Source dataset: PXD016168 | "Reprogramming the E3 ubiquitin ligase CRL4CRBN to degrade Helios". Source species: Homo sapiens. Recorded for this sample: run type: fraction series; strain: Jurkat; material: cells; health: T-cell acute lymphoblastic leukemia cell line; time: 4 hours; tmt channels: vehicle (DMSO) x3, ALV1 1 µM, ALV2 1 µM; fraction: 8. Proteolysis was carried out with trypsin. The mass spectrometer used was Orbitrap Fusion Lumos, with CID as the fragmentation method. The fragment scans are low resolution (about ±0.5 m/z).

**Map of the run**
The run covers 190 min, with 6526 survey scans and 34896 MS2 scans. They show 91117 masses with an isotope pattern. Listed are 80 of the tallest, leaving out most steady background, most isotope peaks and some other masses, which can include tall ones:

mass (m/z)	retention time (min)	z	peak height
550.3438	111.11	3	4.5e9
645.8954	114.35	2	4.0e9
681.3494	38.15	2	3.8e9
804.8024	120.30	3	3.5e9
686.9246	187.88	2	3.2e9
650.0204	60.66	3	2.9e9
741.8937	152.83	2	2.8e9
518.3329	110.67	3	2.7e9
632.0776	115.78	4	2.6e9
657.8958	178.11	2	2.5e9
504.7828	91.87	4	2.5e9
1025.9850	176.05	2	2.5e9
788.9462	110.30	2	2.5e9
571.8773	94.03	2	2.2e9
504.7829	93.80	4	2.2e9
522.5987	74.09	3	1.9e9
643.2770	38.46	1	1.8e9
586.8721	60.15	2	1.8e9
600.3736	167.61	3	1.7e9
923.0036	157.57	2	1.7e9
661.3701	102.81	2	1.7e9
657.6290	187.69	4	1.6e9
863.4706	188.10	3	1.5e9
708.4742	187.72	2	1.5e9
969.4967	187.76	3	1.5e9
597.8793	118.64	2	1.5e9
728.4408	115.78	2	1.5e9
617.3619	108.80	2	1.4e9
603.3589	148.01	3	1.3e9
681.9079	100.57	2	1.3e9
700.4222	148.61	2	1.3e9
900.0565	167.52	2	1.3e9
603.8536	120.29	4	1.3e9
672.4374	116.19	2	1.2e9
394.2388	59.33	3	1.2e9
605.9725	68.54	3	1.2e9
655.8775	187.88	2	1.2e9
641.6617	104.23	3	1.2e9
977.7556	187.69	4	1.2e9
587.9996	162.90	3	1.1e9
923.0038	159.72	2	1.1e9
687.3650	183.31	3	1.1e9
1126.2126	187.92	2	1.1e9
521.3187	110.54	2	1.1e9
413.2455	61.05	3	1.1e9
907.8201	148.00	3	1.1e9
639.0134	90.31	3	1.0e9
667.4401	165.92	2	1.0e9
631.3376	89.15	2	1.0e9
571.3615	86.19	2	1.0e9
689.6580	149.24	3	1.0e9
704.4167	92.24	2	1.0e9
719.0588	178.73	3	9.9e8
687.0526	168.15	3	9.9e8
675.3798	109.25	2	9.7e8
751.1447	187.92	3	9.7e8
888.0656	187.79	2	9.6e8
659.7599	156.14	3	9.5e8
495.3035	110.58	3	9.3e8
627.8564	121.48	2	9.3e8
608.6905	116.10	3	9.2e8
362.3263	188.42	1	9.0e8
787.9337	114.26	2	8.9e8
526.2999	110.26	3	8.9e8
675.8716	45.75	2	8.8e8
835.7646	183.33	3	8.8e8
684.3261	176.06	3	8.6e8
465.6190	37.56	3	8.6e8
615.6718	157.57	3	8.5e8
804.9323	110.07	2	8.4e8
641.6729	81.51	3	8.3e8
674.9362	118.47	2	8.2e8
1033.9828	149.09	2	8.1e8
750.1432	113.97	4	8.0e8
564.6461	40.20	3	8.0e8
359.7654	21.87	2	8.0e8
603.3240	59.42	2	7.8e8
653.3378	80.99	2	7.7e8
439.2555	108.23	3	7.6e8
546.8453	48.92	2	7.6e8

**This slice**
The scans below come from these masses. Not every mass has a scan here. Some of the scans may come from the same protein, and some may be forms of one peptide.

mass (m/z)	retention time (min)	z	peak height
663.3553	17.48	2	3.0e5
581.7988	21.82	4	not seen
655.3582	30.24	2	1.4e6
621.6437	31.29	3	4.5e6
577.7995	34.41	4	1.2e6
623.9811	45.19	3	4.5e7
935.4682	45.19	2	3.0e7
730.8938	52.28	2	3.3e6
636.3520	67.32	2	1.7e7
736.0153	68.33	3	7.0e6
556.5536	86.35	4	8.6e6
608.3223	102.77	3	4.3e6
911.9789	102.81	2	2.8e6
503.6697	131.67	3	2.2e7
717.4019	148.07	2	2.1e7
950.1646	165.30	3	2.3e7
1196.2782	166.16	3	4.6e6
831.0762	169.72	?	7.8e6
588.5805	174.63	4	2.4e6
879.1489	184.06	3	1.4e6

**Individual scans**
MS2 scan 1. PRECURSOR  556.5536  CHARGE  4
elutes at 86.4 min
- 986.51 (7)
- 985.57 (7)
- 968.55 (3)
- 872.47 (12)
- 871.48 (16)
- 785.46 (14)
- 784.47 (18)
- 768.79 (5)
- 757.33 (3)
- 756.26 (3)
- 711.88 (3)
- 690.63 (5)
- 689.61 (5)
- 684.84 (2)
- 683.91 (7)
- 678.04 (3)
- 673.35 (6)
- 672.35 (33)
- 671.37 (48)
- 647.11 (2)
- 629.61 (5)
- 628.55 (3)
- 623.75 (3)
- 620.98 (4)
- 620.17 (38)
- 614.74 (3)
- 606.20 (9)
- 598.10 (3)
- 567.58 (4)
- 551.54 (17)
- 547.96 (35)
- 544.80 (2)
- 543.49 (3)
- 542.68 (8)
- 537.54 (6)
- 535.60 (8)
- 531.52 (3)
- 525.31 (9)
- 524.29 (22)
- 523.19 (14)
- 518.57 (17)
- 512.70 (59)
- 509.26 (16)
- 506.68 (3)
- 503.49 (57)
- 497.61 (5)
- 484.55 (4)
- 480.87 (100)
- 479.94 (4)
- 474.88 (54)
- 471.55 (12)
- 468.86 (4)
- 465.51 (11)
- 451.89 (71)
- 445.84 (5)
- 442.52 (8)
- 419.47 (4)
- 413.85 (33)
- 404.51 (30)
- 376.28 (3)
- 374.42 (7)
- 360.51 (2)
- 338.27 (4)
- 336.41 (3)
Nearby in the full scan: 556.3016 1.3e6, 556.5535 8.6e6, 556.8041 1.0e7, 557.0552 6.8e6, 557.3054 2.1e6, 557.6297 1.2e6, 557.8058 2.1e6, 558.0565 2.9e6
Peptide call: (tmt)-C(cam)K(tmt)PISGHNSLFWYR
ID confidence: 0.99
Labelled peaks: {"338.27": "y2", "413.85": "b7+++", "451.89": "b8+++", "480.87": "b9+++", "518.57": "b10+++", "523.19": "b5++", "524.29": "y3", "525.31": "y3 isotope", "551.54": "b6++", "620.17": "b7++", "671.37": "y4", "690.63": "y11++", "784.47": "y5", "871.48": "y6", "985.57": "y7"}

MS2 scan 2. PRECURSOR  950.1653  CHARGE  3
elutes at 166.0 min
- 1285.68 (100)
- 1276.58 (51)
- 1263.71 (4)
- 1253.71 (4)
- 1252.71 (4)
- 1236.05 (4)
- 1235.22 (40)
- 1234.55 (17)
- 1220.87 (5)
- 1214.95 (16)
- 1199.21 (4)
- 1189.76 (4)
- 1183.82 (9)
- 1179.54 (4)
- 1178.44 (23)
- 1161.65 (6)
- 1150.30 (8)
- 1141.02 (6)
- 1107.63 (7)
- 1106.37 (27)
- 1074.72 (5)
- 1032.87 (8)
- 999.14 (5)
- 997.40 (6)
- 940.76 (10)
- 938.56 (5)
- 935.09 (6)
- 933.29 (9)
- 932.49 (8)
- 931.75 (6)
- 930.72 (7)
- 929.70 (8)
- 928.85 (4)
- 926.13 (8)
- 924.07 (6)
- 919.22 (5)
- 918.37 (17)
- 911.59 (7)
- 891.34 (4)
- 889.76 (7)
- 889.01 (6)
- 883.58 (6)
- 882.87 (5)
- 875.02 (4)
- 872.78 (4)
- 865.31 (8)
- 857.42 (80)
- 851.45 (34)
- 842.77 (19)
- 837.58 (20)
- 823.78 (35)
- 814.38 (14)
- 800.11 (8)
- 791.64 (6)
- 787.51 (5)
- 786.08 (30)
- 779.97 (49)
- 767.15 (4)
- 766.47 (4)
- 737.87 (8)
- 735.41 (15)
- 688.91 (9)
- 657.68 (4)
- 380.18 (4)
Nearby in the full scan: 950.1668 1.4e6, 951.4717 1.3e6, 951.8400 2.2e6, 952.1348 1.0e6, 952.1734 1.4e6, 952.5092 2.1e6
Peptide call: none found

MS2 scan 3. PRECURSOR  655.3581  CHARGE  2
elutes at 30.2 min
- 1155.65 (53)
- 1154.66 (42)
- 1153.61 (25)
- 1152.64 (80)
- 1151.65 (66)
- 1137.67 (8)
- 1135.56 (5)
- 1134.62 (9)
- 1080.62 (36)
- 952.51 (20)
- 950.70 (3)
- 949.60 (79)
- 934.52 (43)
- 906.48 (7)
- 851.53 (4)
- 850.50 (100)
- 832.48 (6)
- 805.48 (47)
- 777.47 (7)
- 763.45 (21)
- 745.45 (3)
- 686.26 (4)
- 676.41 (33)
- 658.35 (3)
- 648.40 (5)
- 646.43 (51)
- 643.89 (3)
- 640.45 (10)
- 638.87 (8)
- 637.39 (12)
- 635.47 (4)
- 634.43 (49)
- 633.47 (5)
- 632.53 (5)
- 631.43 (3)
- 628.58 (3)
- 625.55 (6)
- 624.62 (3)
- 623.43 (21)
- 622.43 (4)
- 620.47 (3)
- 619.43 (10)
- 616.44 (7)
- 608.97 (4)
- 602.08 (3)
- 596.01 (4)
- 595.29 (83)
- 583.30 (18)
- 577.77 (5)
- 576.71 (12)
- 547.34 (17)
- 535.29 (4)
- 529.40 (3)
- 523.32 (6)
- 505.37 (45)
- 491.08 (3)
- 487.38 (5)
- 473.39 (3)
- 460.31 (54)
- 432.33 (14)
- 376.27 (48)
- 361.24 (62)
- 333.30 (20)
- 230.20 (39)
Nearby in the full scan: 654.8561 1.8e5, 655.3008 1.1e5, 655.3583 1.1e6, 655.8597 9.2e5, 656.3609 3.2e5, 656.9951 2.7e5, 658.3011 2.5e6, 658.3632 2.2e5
Peptide call: (tmt)-MVSEEEK(tmt)
ID confidence: 0.99
Labelled peaks: {"333.30": "a1", "361.24": "b1", "376.27": "y1", "432.33": "a2", "460.31": "b2", "487.38": "y2-H2O", "505.37": "y2", "529.40": "b3-H2O", "547.34": "b3", "616.44": "y3-H2O", "634.43": "y3", "635.47": "y3 isotope", "646.43": "parent-H2O++", "648.40": "a4", "658.35": "b4-H2O", "676.41": "b4", "745.45": "y4-H2O", "763.45": "y4", "777.47": "a5", "805.48": "b5", "832.48": "y5-H2O", "850.50": "y5", "851.53": "y5 isotope", "906.48": "a6", "934.52": "b6", "949.60": "y6", "950.70": "y6 isotope"}

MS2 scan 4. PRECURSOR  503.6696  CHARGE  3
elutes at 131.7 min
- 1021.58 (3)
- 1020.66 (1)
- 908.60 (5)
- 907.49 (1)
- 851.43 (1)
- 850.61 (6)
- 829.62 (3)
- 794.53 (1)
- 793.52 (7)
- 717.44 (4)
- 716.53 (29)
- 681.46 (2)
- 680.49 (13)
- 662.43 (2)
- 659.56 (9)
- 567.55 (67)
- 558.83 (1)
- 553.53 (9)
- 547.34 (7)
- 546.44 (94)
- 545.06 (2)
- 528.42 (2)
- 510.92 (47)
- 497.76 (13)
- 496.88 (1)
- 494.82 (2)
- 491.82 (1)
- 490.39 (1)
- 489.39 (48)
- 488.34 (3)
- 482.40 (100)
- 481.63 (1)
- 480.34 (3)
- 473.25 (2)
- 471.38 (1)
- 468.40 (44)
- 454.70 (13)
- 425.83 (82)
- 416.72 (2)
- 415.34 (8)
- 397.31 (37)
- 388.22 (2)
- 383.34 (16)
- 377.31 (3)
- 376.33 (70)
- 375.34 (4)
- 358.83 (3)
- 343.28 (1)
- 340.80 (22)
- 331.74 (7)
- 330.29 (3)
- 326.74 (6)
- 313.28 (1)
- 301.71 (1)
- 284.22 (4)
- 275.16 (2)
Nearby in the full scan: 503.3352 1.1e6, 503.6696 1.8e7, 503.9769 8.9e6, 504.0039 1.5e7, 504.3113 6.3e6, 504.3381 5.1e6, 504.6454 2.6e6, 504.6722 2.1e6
Peptide call: (tmt)-LHSLIGLGIK(tmt)
ID confidence: 0.99
Labelled peaks: {"284.22": "b3++", "330.29": "y4++", "340.80": "b4++", "358.83": "y5++", "376.33": "y1", "377.31": "y1 isotope", "397.31": "b5++", "415.34": "y6++", "425.83": "b6++", "480.34": "b2", "482.40": "b7++", "489.39": "y2", "490.39": "y2 isotope", "497.76": "parent-H2O+++", "510.92": "b8++", "546.44": "y3", "547.34": "y3 isotope", "567.55": "b9++", "659.56": "y4", "680.49": "b4", "681.46": "b4 isotope", "716.53": "y5", "717.44": "y5 isotope", "793.52": "b5", "794.53": "b5 isotope", "829.62": "y6", "850.61": "b6", "851.43": "b6 isotope", "1020.66": "b8"}

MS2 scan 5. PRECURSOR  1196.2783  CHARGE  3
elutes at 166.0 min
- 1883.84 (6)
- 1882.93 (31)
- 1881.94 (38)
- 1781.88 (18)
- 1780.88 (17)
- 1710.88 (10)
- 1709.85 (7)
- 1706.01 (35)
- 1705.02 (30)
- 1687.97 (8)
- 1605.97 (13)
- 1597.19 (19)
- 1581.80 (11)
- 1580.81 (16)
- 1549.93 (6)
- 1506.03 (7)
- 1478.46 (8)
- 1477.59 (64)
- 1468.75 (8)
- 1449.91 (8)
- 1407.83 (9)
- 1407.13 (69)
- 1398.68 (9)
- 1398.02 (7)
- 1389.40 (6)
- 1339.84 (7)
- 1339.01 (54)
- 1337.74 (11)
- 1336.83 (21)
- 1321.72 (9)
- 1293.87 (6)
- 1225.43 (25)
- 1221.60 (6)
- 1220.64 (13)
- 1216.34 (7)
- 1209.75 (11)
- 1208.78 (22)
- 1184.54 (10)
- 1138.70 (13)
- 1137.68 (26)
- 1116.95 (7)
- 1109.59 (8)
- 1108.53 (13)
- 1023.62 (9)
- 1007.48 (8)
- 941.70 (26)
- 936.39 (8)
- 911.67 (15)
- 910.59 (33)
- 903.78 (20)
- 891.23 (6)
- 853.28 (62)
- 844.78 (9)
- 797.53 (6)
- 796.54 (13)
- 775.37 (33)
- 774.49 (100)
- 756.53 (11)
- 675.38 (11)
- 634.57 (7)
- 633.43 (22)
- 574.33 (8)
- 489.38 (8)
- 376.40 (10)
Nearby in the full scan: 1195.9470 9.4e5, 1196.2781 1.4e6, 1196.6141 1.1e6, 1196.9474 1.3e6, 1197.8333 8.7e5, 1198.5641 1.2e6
Peptide call: (tmt)-SAGETVPEGYTC(cam)VEATPSALQANLNYGSLK(tmt) via the M+1 peak
ID confidence: 0.95
Labelled peaks: {"376.40": "y1", "489.38": "y2", "574.33": "b4", "633.43": "y4", "634.57": "y4 isotope", "675.38": "b5", "756.53": "b6-H2O", "774.49": "b6", "775.37": "b6 isotope", "796.54": "y5", "797.53": "y5 isotope", "853.28": "y14++", "891.23": "b15++", "903.78": "y15++", "910.59": "y6", "911.67": "y6 isotope", "941.70": "b16++", "1023.62": "y7", "1137.68": "y8", "1138.70": "y8 isotope", "1208.78": "y9", "1209.75": "y9 isotope", "1216.34": "b22-H2O++", "1220.64": "b10", "1221.60": "b10 isotope", "1225.43": "b22++", "1293.87": "y22++", "1321.72": "b11", "1336.83": "y10", "1337.74": "y10 isotope", "1339.01": "b24++", "1407.13": "y24++", "1449.91": "y11", "1477.59": "b26++", "1506.03": "b27++", "1580.81": "b13", "1581.80": "b13 isotope", "1605.97": "b29++", "1687.97": "y14-NH3", "1705.02": "y14", "1706.01": "y14 isotope", "1709.85": "b14", "1780.88": "b15", "1781.88": "b15 isotope", "1881.94": "b16", "1882.93": "b16 isotope"}

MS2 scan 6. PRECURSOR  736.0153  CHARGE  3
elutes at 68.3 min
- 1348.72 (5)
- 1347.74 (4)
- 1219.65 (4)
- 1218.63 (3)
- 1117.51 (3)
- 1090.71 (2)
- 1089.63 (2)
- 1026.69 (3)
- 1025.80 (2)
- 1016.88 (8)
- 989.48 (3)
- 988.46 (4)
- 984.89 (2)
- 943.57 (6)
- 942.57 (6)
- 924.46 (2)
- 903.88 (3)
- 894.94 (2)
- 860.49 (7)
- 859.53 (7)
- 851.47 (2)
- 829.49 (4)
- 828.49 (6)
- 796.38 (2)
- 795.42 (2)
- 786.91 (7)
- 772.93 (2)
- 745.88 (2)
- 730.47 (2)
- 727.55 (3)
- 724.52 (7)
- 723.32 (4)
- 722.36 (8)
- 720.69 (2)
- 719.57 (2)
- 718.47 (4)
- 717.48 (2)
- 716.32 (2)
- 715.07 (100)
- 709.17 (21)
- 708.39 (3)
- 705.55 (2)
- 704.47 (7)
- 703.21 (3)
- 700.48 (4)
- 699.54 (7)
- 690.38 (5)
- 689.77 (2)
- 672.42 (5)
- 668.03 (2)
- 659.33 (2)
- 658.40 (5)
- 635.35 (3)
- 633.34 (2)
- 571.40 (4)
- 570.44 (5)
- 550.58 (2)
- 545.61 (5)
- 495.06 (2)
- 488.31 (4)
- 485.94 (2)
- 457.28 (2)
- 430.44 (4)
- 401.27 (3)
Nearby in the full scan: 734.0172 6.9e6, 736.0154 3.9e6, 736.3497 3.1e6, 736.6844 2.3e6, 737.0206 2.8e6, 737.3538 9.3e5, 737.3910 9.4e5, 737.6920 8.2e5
Peptide call: (tmt)-NLLEENFEEHSM(ox)SPER
ID confidence: 0.99
Labelled peaks: {"401.27": "y3", "457.28": "b2", "488.31": "y4", "570.44": "b3", "635.35": "y5", "699.54": "b4", "722.36": "y6", "723.32": "y6 isotope", "828.49": "b5", "829.49": "b5 isotope", "859.53": "y7", "942.57": "b6", "988.46": "y8", "989.48": "y8 isotope", "1016.88": "b15++", "1089.63": "b7", "1117.51": "y9", "1218.63": "b8", "1347.74": "b9"}

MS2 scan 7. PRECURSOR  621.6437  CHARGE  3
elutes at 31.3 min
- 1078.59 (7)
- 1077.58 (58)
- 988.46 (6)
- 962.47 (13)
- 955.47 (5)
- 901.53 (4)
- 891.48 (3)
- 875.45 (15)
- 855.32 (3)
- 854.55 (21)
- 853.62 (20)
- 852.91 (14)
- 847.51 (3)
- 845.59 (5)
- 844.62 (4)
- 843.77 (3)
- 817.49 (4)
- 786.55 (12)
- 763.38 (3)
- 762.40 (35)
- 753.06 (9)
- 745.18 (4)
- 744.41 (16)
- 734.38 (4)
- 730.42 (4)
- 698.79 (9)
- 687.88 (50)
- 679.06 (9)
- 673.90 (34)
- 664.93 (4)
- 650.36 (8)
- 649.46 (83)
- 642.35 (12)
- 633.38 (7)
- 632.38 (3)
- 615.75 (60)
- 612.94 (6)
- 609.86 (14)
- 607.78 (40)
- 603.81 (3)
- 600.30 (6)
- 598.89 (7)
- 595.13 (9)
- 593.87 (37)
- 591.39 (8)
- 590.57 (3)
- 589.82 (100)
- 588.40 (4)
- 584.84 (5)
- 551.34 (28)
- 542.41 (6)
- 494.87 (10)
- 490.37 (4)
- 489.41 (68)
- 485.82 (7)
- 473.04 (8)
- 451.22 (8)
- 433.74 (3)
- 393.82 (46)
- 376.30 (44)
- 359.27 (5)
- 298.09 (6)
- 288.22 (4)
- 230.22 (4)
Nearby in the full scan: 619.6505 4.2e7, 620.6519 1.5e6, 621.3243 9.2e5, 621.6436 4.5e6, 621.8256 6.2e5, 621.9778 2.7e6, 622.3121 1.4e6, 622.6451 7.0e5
Peptide call: (tmt)-ENC(cam)ELSDHC(cam)IK(tmt)
ID confidence: 0.99
Labelled peaks: {"376.30": "y1", "393.82": "y4++", "451.22": "y5++", "489.41": "y2", "490.37": "y2 isotope", "494.87": "y6++", "551.34": "y7++", "607.78": "b8++", "632.38": "y3-NH3", "633.38": "b3", "649.46": "y3", "650.36": "y3 isotope", "679.06": "b9-H2O++", "687.88": "b9++", "734.38": "a4", "744.41": "b10++ or b4-H2O", "753.06": "y10++", "762.40": "b4", "763.38": "b4 isotope", "786.55": "y4", "875.45": "b5", "901.53": "y5", "962.47": "b6", "1077.58": "b7", "1078.59": "b7 isotope"}

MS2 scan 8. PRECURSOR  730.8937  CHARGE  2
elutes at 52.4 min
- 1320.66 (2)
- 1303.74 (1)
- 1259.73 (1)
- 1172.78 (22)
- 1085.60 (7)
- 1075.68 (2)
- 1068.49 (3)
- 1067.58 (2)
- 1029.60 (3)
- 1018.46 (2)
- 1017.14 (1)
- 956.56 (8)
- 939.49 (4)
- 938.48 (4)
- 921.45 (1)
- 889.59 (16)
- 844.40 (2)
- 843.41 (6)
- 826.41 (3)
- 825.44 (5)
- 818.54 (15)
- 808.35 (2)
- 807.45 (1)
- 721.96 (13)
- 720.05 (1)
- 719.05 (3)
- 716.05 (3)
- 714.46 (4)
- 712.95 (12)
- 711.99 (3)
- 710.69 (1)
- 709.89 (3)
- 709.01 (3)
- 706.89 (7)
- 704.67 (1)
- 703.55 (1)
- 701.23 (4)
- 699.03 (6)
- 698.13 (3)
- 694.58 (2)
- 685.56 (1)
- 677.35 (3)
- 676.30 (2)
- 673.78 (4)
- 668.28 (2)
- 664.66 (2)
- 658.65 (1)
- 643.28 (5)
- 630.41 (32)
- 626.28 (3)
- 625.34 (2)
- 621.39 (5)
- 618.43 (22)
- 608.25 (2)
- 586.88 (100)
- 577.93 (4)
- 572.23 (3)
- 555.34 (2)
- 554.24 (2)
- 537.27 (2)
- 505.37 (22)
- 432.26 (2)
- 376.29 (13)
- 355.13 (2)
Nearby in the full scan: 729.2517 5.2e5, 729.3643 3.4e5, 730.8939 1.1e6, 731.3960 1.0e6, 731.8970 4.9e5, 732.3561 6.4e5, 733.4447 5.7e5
Peptide call: NSSPGEASLLEK(tmt)
ID confidence: 0.99
Labelled peaks: {"376.29": "y1", "505.37": "y2", "554.24": "b6-H2O", "572.23": "b6", "586.88": "y9++", "618.43": "y3", "625.34": "b7-H2O", "626.28": "b7-NH3", "630.41": "y10++", "643.28": "b7", "714.46": "y4-NH3", "721.96": "parent-H2O++", "818.54": "y5", "825.44": "b9-H2O", "843.41": "b9", "844.40": "b9 isotope", "889.59": "y6", "938.48": "b10-H2O", "939.49": "b10-NH3", "956.56": "b10", "1067.58": "b11-H2O", "1068.49": "b11-NH3", "1085.60": "b11", "1172.78": "y9"}

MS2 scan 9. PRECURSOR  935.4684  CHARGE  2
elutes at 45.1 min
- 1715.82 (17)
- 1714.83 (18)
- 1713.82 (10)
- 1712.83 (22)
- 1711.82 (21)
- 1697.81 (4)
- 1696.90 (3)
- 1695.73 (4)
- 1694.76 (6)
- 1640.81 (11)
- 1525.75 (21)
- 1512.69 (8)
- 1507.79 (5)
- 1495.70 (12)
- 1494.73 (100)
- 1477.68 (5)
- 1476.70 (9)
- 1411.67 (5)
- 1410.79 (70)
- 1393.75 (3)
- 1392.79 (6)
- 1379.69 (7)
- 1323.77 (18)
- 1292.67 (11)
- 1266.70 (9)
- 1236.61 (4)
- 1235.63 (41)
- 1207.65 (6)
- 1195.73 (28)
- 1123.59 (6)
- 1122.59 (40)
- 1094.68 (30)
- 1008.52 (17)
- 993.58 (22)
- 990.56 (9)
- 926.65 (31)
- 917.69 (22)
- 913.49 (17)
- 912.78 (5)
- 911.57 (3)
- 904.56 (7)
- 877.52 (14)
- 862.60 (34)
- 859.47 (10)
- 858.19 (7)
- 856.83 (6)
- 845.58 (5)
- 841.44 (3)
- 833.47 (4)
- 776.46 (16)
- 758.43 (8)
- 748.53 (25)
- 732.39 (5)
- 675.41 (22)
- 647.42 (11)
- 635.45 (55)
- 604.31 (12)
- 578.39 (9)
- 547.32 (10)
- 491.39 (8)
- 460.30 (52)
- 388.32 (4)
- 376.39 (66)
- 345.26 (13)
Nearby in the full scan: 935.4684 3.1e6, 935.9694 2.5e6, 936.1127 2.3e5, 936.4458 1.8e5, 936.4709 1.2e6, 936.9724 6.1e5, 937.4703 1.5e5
Peptide call: (tmt)-DDSGATTMNIGSDK(tmt)
ID confidence: 0.99
Labelled peaks: {"345.26": "b1", "376.39": "y1", "460.30": "b2", "491.39": "y2", "547.32": "b3", "578.39": "y3", "604.31": "b4", "635.45": "y4", "647.42": "a5", "675.41": "b5", "748.53": "y5", "758.43": "b6-H2O", "776.46": "b6", "845.58": "y6-NH3", "859.47": "b7-H2O", "862.60": "y6", "877.52": "b7", "926.65": "parent-H2O++", "990.56": "b8-H2O", "993.58": "y7", "1008.52": "b8", "1094.68": "y8", "1122.59": "b9", "1123.59": "b9 isotope", "1195.73": "y9", "1207.65": "a10", "1235.63": "b10", "1236.61": "b10 isotope", "1266.70": "y10", "1292.67": "b11", "1323.77": "y11", "1379.69": "b12", "1392.79": "y12-H2O", "1410.79": "y12", "1411.67": "y12 isotope", "1476.70": "b13-H2O", "1494.73": "b13", "1495.70": "b13 isotope", "1507.79": "y13-H2O", "1525.75": "y13"}

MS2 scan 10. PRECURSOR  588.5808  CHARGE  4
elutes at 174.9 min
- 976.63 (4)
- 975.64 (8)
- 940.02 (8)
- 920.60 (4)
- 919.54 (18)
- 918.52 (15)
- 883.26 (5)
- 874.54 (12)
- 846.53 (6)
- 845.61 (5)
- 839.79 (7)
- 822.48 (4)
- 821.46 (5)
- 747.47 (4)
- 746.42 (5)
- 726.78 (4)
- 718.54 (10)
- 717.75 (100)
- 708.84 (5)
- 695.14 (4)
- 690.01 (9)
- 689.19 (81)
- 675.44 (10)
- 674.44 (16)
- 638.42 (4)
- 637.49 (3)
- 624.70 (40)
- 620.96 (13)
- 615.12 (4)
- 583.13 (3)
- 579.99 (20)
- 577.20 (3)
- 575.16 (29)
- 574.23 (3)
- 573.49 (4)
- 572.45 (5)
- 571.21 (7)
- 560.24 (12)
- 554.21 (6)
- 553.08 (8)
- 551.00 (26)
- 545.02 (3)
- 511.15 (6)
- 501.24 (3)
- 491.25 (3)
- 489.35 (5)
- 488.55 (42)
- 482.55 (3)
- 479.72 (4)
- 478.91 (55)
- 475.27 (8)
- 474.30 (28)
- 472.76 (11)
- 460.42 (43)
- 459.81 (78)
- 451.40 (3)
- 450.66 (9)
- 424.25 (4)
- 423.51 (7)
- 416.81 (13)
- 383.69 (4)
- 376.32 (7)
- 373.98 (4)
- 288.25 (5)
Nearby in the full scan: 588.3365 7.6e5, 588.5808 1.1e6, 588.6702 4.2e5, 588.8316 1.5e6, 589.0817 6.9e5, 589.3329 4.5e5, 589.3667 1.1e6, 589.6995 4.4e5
Peptide call: (tmt)-HNPARPVFVEGPFSLWLR
ID confidence: 0.99
Labelled peaks: {"288.25": "y2", "416.81": "b9+++", "459.81": "b10+++ or y7++", "474.30": "y3", "475.27": "y3 isotope", "478.91": "b11+++", "488.55": "y8++", "560.24": "b3-H2O or b13+++", "575.16": "b8++", "624.70": "b9++ or y16+++", "674.44": "y5", "689.19": "b10++", "717.75": "b11++", "821.46": "y6", "822.48": "y6 isotope", "918.52": "y7", "975.64": "y8", "976.63": "y8 isotope"}

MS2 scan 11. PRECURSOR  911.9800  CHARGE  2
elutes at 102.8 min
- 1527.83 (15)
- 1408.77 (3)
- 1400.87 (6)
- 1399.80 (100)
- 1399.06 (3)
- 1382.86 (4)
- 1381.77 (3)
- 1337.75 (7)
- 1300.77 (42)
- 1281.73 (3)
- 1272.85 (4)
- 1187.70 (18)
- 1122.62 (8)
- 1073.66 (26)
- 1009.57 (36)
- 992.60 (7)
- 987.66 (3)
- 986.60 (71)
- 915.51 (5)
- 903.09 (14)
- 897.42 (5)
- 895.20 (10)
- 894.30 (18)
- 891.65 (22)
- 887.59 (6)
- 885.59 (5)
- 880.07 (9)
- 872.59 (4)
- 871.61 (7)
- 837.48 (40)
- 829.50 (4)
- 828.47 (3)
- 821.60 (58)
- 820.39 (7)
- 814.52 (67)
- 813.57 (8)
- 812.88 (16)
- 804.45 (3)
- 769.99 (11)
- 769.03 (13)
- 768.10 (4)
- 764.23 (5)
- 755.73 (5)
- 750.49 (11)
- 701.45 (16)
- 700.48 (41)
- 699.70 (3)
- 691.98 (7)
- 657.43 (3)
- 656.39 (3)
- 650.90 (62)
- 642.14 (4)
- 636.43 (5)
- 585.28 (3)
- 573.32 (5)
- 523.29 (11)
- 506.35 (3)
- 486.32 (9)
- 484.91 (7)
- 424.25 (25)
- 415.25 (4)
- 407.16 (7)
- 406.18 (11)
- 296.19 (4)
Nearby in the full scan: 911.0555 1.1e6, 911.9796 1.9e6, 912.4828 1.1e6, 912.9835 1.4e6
Peptide call: (tmt)-GQASQITASNLVQNY
ID confidence: 0.99
Labelled peaks: {"296.19": "y2", "406.18": "y3-H2O", "415.25": "b2", "424.25": "y3", "486.32": "b3", "506.35": "y4-NH3", "523.29": "y4", "573.32": "b4", "636.43": "y5", "701.45": "b5", "750.49": "y6", "814.52": "b6", "820.39": "y7-NH3", "837.48": "y7", "887.59": "a7", "903.09": "parent-H2O++", "915.51": "b7", "986.60": "b8", "987.66": "b8 isotope", "992.60": "y9-NH3", "1009.57": "y9", "1073.66": "b9", "1122.62": "y10", "1187.70": "b10", "1272.85": "a11", "1300.77": "b11", "1337.75": "y12", "1381.77": "b12-H2O", "1382.86": "b12-NH3", "1399.80": "b12", "1400.87": "b12 isotope", "1408.77": "y13", "1527.83": "b13"}

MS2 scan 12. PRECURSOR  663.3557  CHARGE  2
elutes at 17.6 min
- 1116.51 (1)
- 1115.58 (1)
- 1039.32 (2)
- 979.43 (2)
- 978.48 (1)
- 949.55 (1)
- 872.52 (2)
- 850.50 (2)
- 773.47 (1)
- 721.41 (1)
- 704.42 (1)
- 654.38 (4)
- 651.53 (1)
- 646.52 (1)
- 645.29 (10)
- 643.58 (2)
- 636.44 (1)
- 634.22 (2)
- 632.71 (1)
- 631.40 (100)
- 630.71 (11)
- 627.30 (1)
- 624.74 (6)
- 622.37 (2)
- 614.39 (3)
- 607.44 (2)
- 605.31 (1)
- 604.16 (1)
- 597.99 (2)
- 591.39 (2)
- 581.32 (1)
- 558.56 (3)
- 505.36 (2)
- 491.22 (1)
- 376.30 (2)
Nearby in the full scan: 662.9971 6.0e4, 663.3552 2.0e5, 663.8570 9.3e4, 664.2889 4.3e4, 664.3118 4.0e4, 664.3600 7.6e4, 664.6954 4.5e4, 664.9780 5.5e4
Peptide call: (tmt)-M(ox)VSEEEK(tmt)
ID confidence: 0.85
Labelled peaks: {"654.38": "parent-H2O++"}

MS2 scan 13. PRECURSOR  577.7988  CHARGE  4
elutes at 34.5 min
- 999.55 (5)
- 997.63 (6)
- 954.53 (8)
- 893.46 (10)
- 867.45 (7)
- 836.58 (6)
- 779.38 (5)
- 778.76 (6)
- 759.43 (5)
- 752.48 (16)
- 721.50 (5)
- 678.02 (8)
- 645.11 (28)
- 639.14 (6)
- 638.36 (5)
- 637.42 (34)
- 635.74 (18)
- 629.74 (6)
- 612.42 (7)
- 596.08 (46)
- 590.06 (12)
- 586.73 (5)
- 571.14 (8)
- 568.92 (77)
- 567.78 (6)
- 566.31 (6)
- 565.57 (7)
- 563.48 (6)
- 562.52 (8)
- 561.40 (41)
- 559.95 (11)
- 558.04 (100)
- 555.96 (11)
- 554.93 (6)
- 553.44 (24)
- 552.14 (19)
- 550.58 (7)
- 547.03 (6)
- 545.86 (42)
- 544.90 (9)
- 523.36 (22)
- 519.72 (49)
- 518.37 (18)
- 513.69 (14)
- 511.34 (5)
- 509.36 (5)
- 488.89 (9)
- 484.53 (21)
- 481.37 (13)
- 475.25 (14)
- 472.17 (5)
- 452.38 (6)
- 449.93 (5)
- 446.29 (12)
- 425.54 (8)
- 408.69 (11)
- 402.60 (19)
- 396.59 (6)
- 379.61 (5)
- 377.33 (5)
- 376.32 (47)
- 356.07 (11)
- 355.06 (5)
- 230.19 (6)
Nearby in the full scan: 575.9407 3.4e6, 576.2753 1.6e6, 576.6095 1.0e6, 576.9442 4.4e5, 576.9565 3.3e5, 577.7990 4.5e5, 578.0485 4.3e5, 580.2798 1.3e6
Peptide call: (tmt)-RAPSSVAHTSMSDN(deam)GGFK(tmt)
ID confidence: 0.98
Labelled peaks: {"376.32": "y1", "377.33": "y1 isotope", "408.69": "b10+++", "449.93": "b7++", "481.37": "b12+++", "518.37": "b8++", "519.72": "b13+++", "523.36": "y2", "558.04": "b14+++", "559.95": "b9-H2O++", "568.92": "b9++", "586.73": "y9++", "596.08": "b16+++", "637.42": "y4", "638.36": "y4 isotope", "645.11": "b17+++", "678.02": "b11++", "721.50": "b12++", "752.48": "y5", "836.58": "b14++", "867.45": "y6", "893.46": "b16++", "954.53": "y7"}

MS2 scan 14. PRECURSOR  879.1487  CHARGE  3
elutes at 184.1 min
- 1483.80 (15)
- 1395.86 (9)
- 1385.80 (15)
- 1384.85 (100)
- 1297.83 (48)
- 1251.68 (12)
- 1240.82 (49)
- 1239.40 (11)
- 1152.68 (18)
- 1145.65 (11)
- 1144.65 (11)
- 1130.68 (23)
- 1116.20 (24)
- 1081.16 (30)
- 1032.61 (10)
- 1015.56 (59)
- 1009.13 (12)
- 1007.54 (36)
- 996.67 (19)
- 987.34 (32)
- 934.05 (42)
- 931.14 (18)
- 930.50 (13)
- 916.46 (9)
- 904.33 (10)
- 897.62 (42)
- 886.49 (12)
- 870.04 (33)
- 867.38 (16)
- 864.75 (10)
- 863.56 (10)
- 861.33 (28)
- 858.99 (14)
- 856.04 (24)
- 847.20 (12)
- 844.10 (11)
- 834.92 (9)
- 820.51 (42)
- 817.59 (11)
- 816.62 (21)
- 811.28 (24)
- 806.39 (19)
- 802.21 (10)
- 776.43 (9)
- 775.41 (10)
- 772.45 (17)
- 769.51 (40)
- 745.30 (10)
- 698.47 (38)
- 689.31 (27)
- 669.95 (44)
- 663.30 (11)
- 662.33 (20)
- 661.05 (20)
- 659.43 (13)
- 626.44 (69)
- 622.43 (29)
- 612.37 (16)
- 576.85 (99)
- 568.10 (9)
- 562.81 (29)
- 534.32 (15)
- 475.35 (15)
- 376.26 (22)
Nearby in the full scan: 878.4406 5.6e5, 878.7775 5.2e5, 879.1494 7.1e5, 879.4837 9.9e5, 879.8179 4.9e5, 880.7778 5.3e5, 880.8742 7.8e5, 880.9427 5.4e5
Peptide call: (tmt)-TAEQINEHVSGPFVQFFVK(tmt)
ID confidence: 0.99
Labelled peaks: {"376.26": "y1", "475.35": "y2", "576.85": "b8++", "622.43": "y3", "626.44": "b9++", "659.43": "b4", "661.05": "b10-H2O++", "669.95": "b10++", "698.47": "b11++", "769.51": "y4", "772.45": "b5", "811.28": "y12++", "820.51": "b13++", "870.04": "b14++", "886.49": "b6", "897.62": "y5", "934.05": "b15++", "996.67": "y6", "1007.54": "b16++", "1015.56": "b7", "1081.16": "b17++", "1130.68": "b18++", "1152.68": "b8", "1240.82": "y8", "1251.68": "b9", "1297.83": "y9", "1384.85": "y10", "1385.80": "y10 isotope", "1395.86": "b11", "1483.80": "y11"}

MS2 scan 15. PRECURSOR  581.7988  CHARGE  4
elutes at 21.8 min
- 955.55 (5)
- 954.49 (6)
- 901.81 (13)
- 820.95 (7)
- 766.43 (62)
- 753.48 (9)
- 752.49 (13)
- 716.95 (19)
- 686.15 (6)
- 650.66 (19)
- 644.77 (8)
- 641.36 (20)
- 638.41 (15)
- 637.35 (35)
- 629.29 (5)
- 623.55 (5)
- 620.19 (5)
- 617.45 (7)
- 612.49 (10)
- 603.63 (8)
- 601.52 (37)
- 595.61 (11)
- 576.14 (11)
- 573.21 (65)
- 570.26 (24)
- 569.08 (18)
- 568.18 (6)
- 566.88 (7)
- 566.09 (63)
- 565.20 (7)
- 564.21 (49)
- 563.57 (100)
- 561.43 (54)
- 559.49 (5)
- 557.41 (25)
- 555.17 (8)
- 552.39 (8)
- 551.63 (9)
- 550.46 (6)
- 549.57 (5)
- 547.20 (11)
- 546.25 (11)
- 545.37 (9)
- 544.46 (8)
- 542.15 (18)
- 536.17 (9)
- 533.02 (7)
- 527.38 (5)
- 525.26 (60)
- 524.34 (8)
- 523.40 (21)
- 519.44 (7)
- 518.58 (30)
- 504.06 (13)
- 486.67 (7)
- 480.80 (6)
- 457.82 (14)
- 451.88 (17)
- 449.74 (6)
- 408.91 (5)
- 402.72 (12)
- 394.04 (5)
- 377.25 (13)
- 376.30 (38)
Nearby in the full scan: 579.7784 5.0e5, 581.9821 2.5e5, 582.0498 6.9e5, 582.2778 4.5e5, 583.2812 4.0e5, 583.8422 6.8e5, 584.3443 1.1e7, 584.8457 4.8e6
Against scan 13, the neutral mass is about 16.00 Da heavier. The peaks in common include scan 13's b7++, b8++, b9++, y1, y2, y4, y5 and y7. Shifted by that mass, divided by the ion's charge: that scan's b13+++ to 525.26, b14+++ to 563.57, b16++ to 901.81, b16+++ to 601.52.
Peptide call: (tmt)-RAPSSVAHTSM(ox)SDN(deam)GGFK(tmt)
ID confidence: 0.90
Labelled peaks: {"376.30": "y1", "377.25": "y1 isotope", "449.74": "b7++", "457.82": "b11+++", "518.58": "b8++", "523.40": "y2", "524.34": "y2 isotope", "525.26": "b13+++", "563.57": "b14+++", "569.08": "b9++", "601.52": "b16+++", "612.49": "b10++", "637.35": "y4", "638.41": "y4 isotope", "641.36": "b4", "752.49": "y5", "901.81": "b16++", "954.49": "y7"}

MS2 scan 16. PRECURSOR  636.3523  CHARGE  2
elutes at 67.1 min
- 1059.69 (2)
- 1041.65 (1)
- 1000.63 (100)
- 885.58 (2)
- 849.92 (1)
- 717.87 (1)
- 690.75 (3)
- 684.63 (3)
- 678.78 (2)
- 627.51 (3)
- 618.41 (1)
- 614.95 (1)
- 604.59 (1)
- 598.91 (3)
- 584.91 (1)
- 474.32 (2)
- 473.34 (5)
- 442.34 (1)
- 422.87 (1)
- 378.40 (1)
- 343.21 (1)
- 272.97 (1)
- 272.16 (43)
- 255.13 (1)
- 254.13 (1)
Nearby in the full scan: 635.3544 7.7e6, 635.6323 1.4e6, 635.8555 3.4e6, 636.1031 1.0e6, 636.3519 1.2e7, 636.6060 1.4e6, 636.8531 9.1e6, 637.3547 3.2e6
Peptide call: (tmt)-IVWQEDPR
ID confidence: 0.95
Labelled peaks: {"272.16": "y2", "1000.63": "b6"}

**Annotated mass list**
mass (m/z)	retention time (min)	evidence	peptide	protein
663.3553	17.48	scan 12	(tmt)-M(ox)VSEEEK(tmt)	CCDC43
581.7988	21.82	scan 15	(tmt)-RAPSSVAHTSM(ox)SDN(deam)GGFK(tmt)	TSSC4
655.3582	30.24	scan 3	(tmt)-MVSEEEK(tmt)	CCDC43
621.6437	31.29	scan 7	(tmt)-ENC(cam)ELSDHC(cam)IK(tmt)	NOL8
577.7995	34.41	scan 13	(tmt)-RAPSSVAHTSMSDN(deam)GGFK(tmt)	TSSC4
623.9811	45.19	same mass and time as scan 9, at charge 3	(tmt)-DDSGATTMNIGSDK(tmt)	CCDC43
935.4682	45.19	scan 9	(tmt)-DDSGATTMNIGSDK(tmt)	CCDC43
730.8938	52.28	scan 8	NSSPGEASLLEK(tmt)	NOL8
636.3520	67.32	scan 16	(tmt)-IVWQEDPR	NOL8
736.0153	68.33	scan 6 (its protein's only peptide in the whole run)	(tmt)-NLLEENFEEHSM(ox)SPER	BRCA1 (rests on one peptide)
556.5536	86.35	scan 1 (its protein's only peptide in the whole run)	(tmt)-C(cam)K(tmt)PISGHNSLFWYR	TRBV12-3 (rests on one peptide)
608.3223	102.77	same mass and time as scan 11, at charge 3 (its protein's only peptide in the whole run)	(tmt)-GQASQITASNLVQNY	GINS3 (rests on one peptide)
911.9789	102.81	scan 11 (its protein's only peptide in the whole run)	(tmt)-GQASQITASNLVQNY	GINS3 (rests on one peptide)
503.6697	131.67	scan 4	(tmt)-LHSLIGLGIK(tmt)	NOL8
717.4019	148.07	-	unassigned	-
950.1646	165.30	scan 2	unassigned	-
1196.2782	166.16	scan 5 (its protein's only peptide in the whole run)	(tmt)-SAGETVPEGYTC(cam)VEATPSALQANLNYGSLK(tmt) via the M+1 peak	DENND4C (rests on one peptide)
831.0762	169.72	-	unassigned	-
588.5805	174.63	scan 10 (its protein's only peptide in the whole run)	(tmt)-HNPARPVFVEGPFSLWLR	ECSIT (rests on one peptide)
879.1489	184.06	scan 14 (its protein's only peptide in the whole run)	(tmt)-TAEQINEHVSGPFVQFFVK(tmt)	DENND2D (rests on one peptide)

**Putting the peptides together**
- Scans 3, 9 and 12: 2 peptides of Coiled-coil domain-containing protein 43 (CCDC43, Q96MW1). These scans cover residues 119-125 and 149-162 of its 224 residues.
- Scans 4, 7, 8 and 16: 4 peptides of Nucleolar protein 8 (NOL8, Q76FK4). These scans cover residues 348-357, 416-426, 1071-1078 and 1097-1108 of its 1167 residues.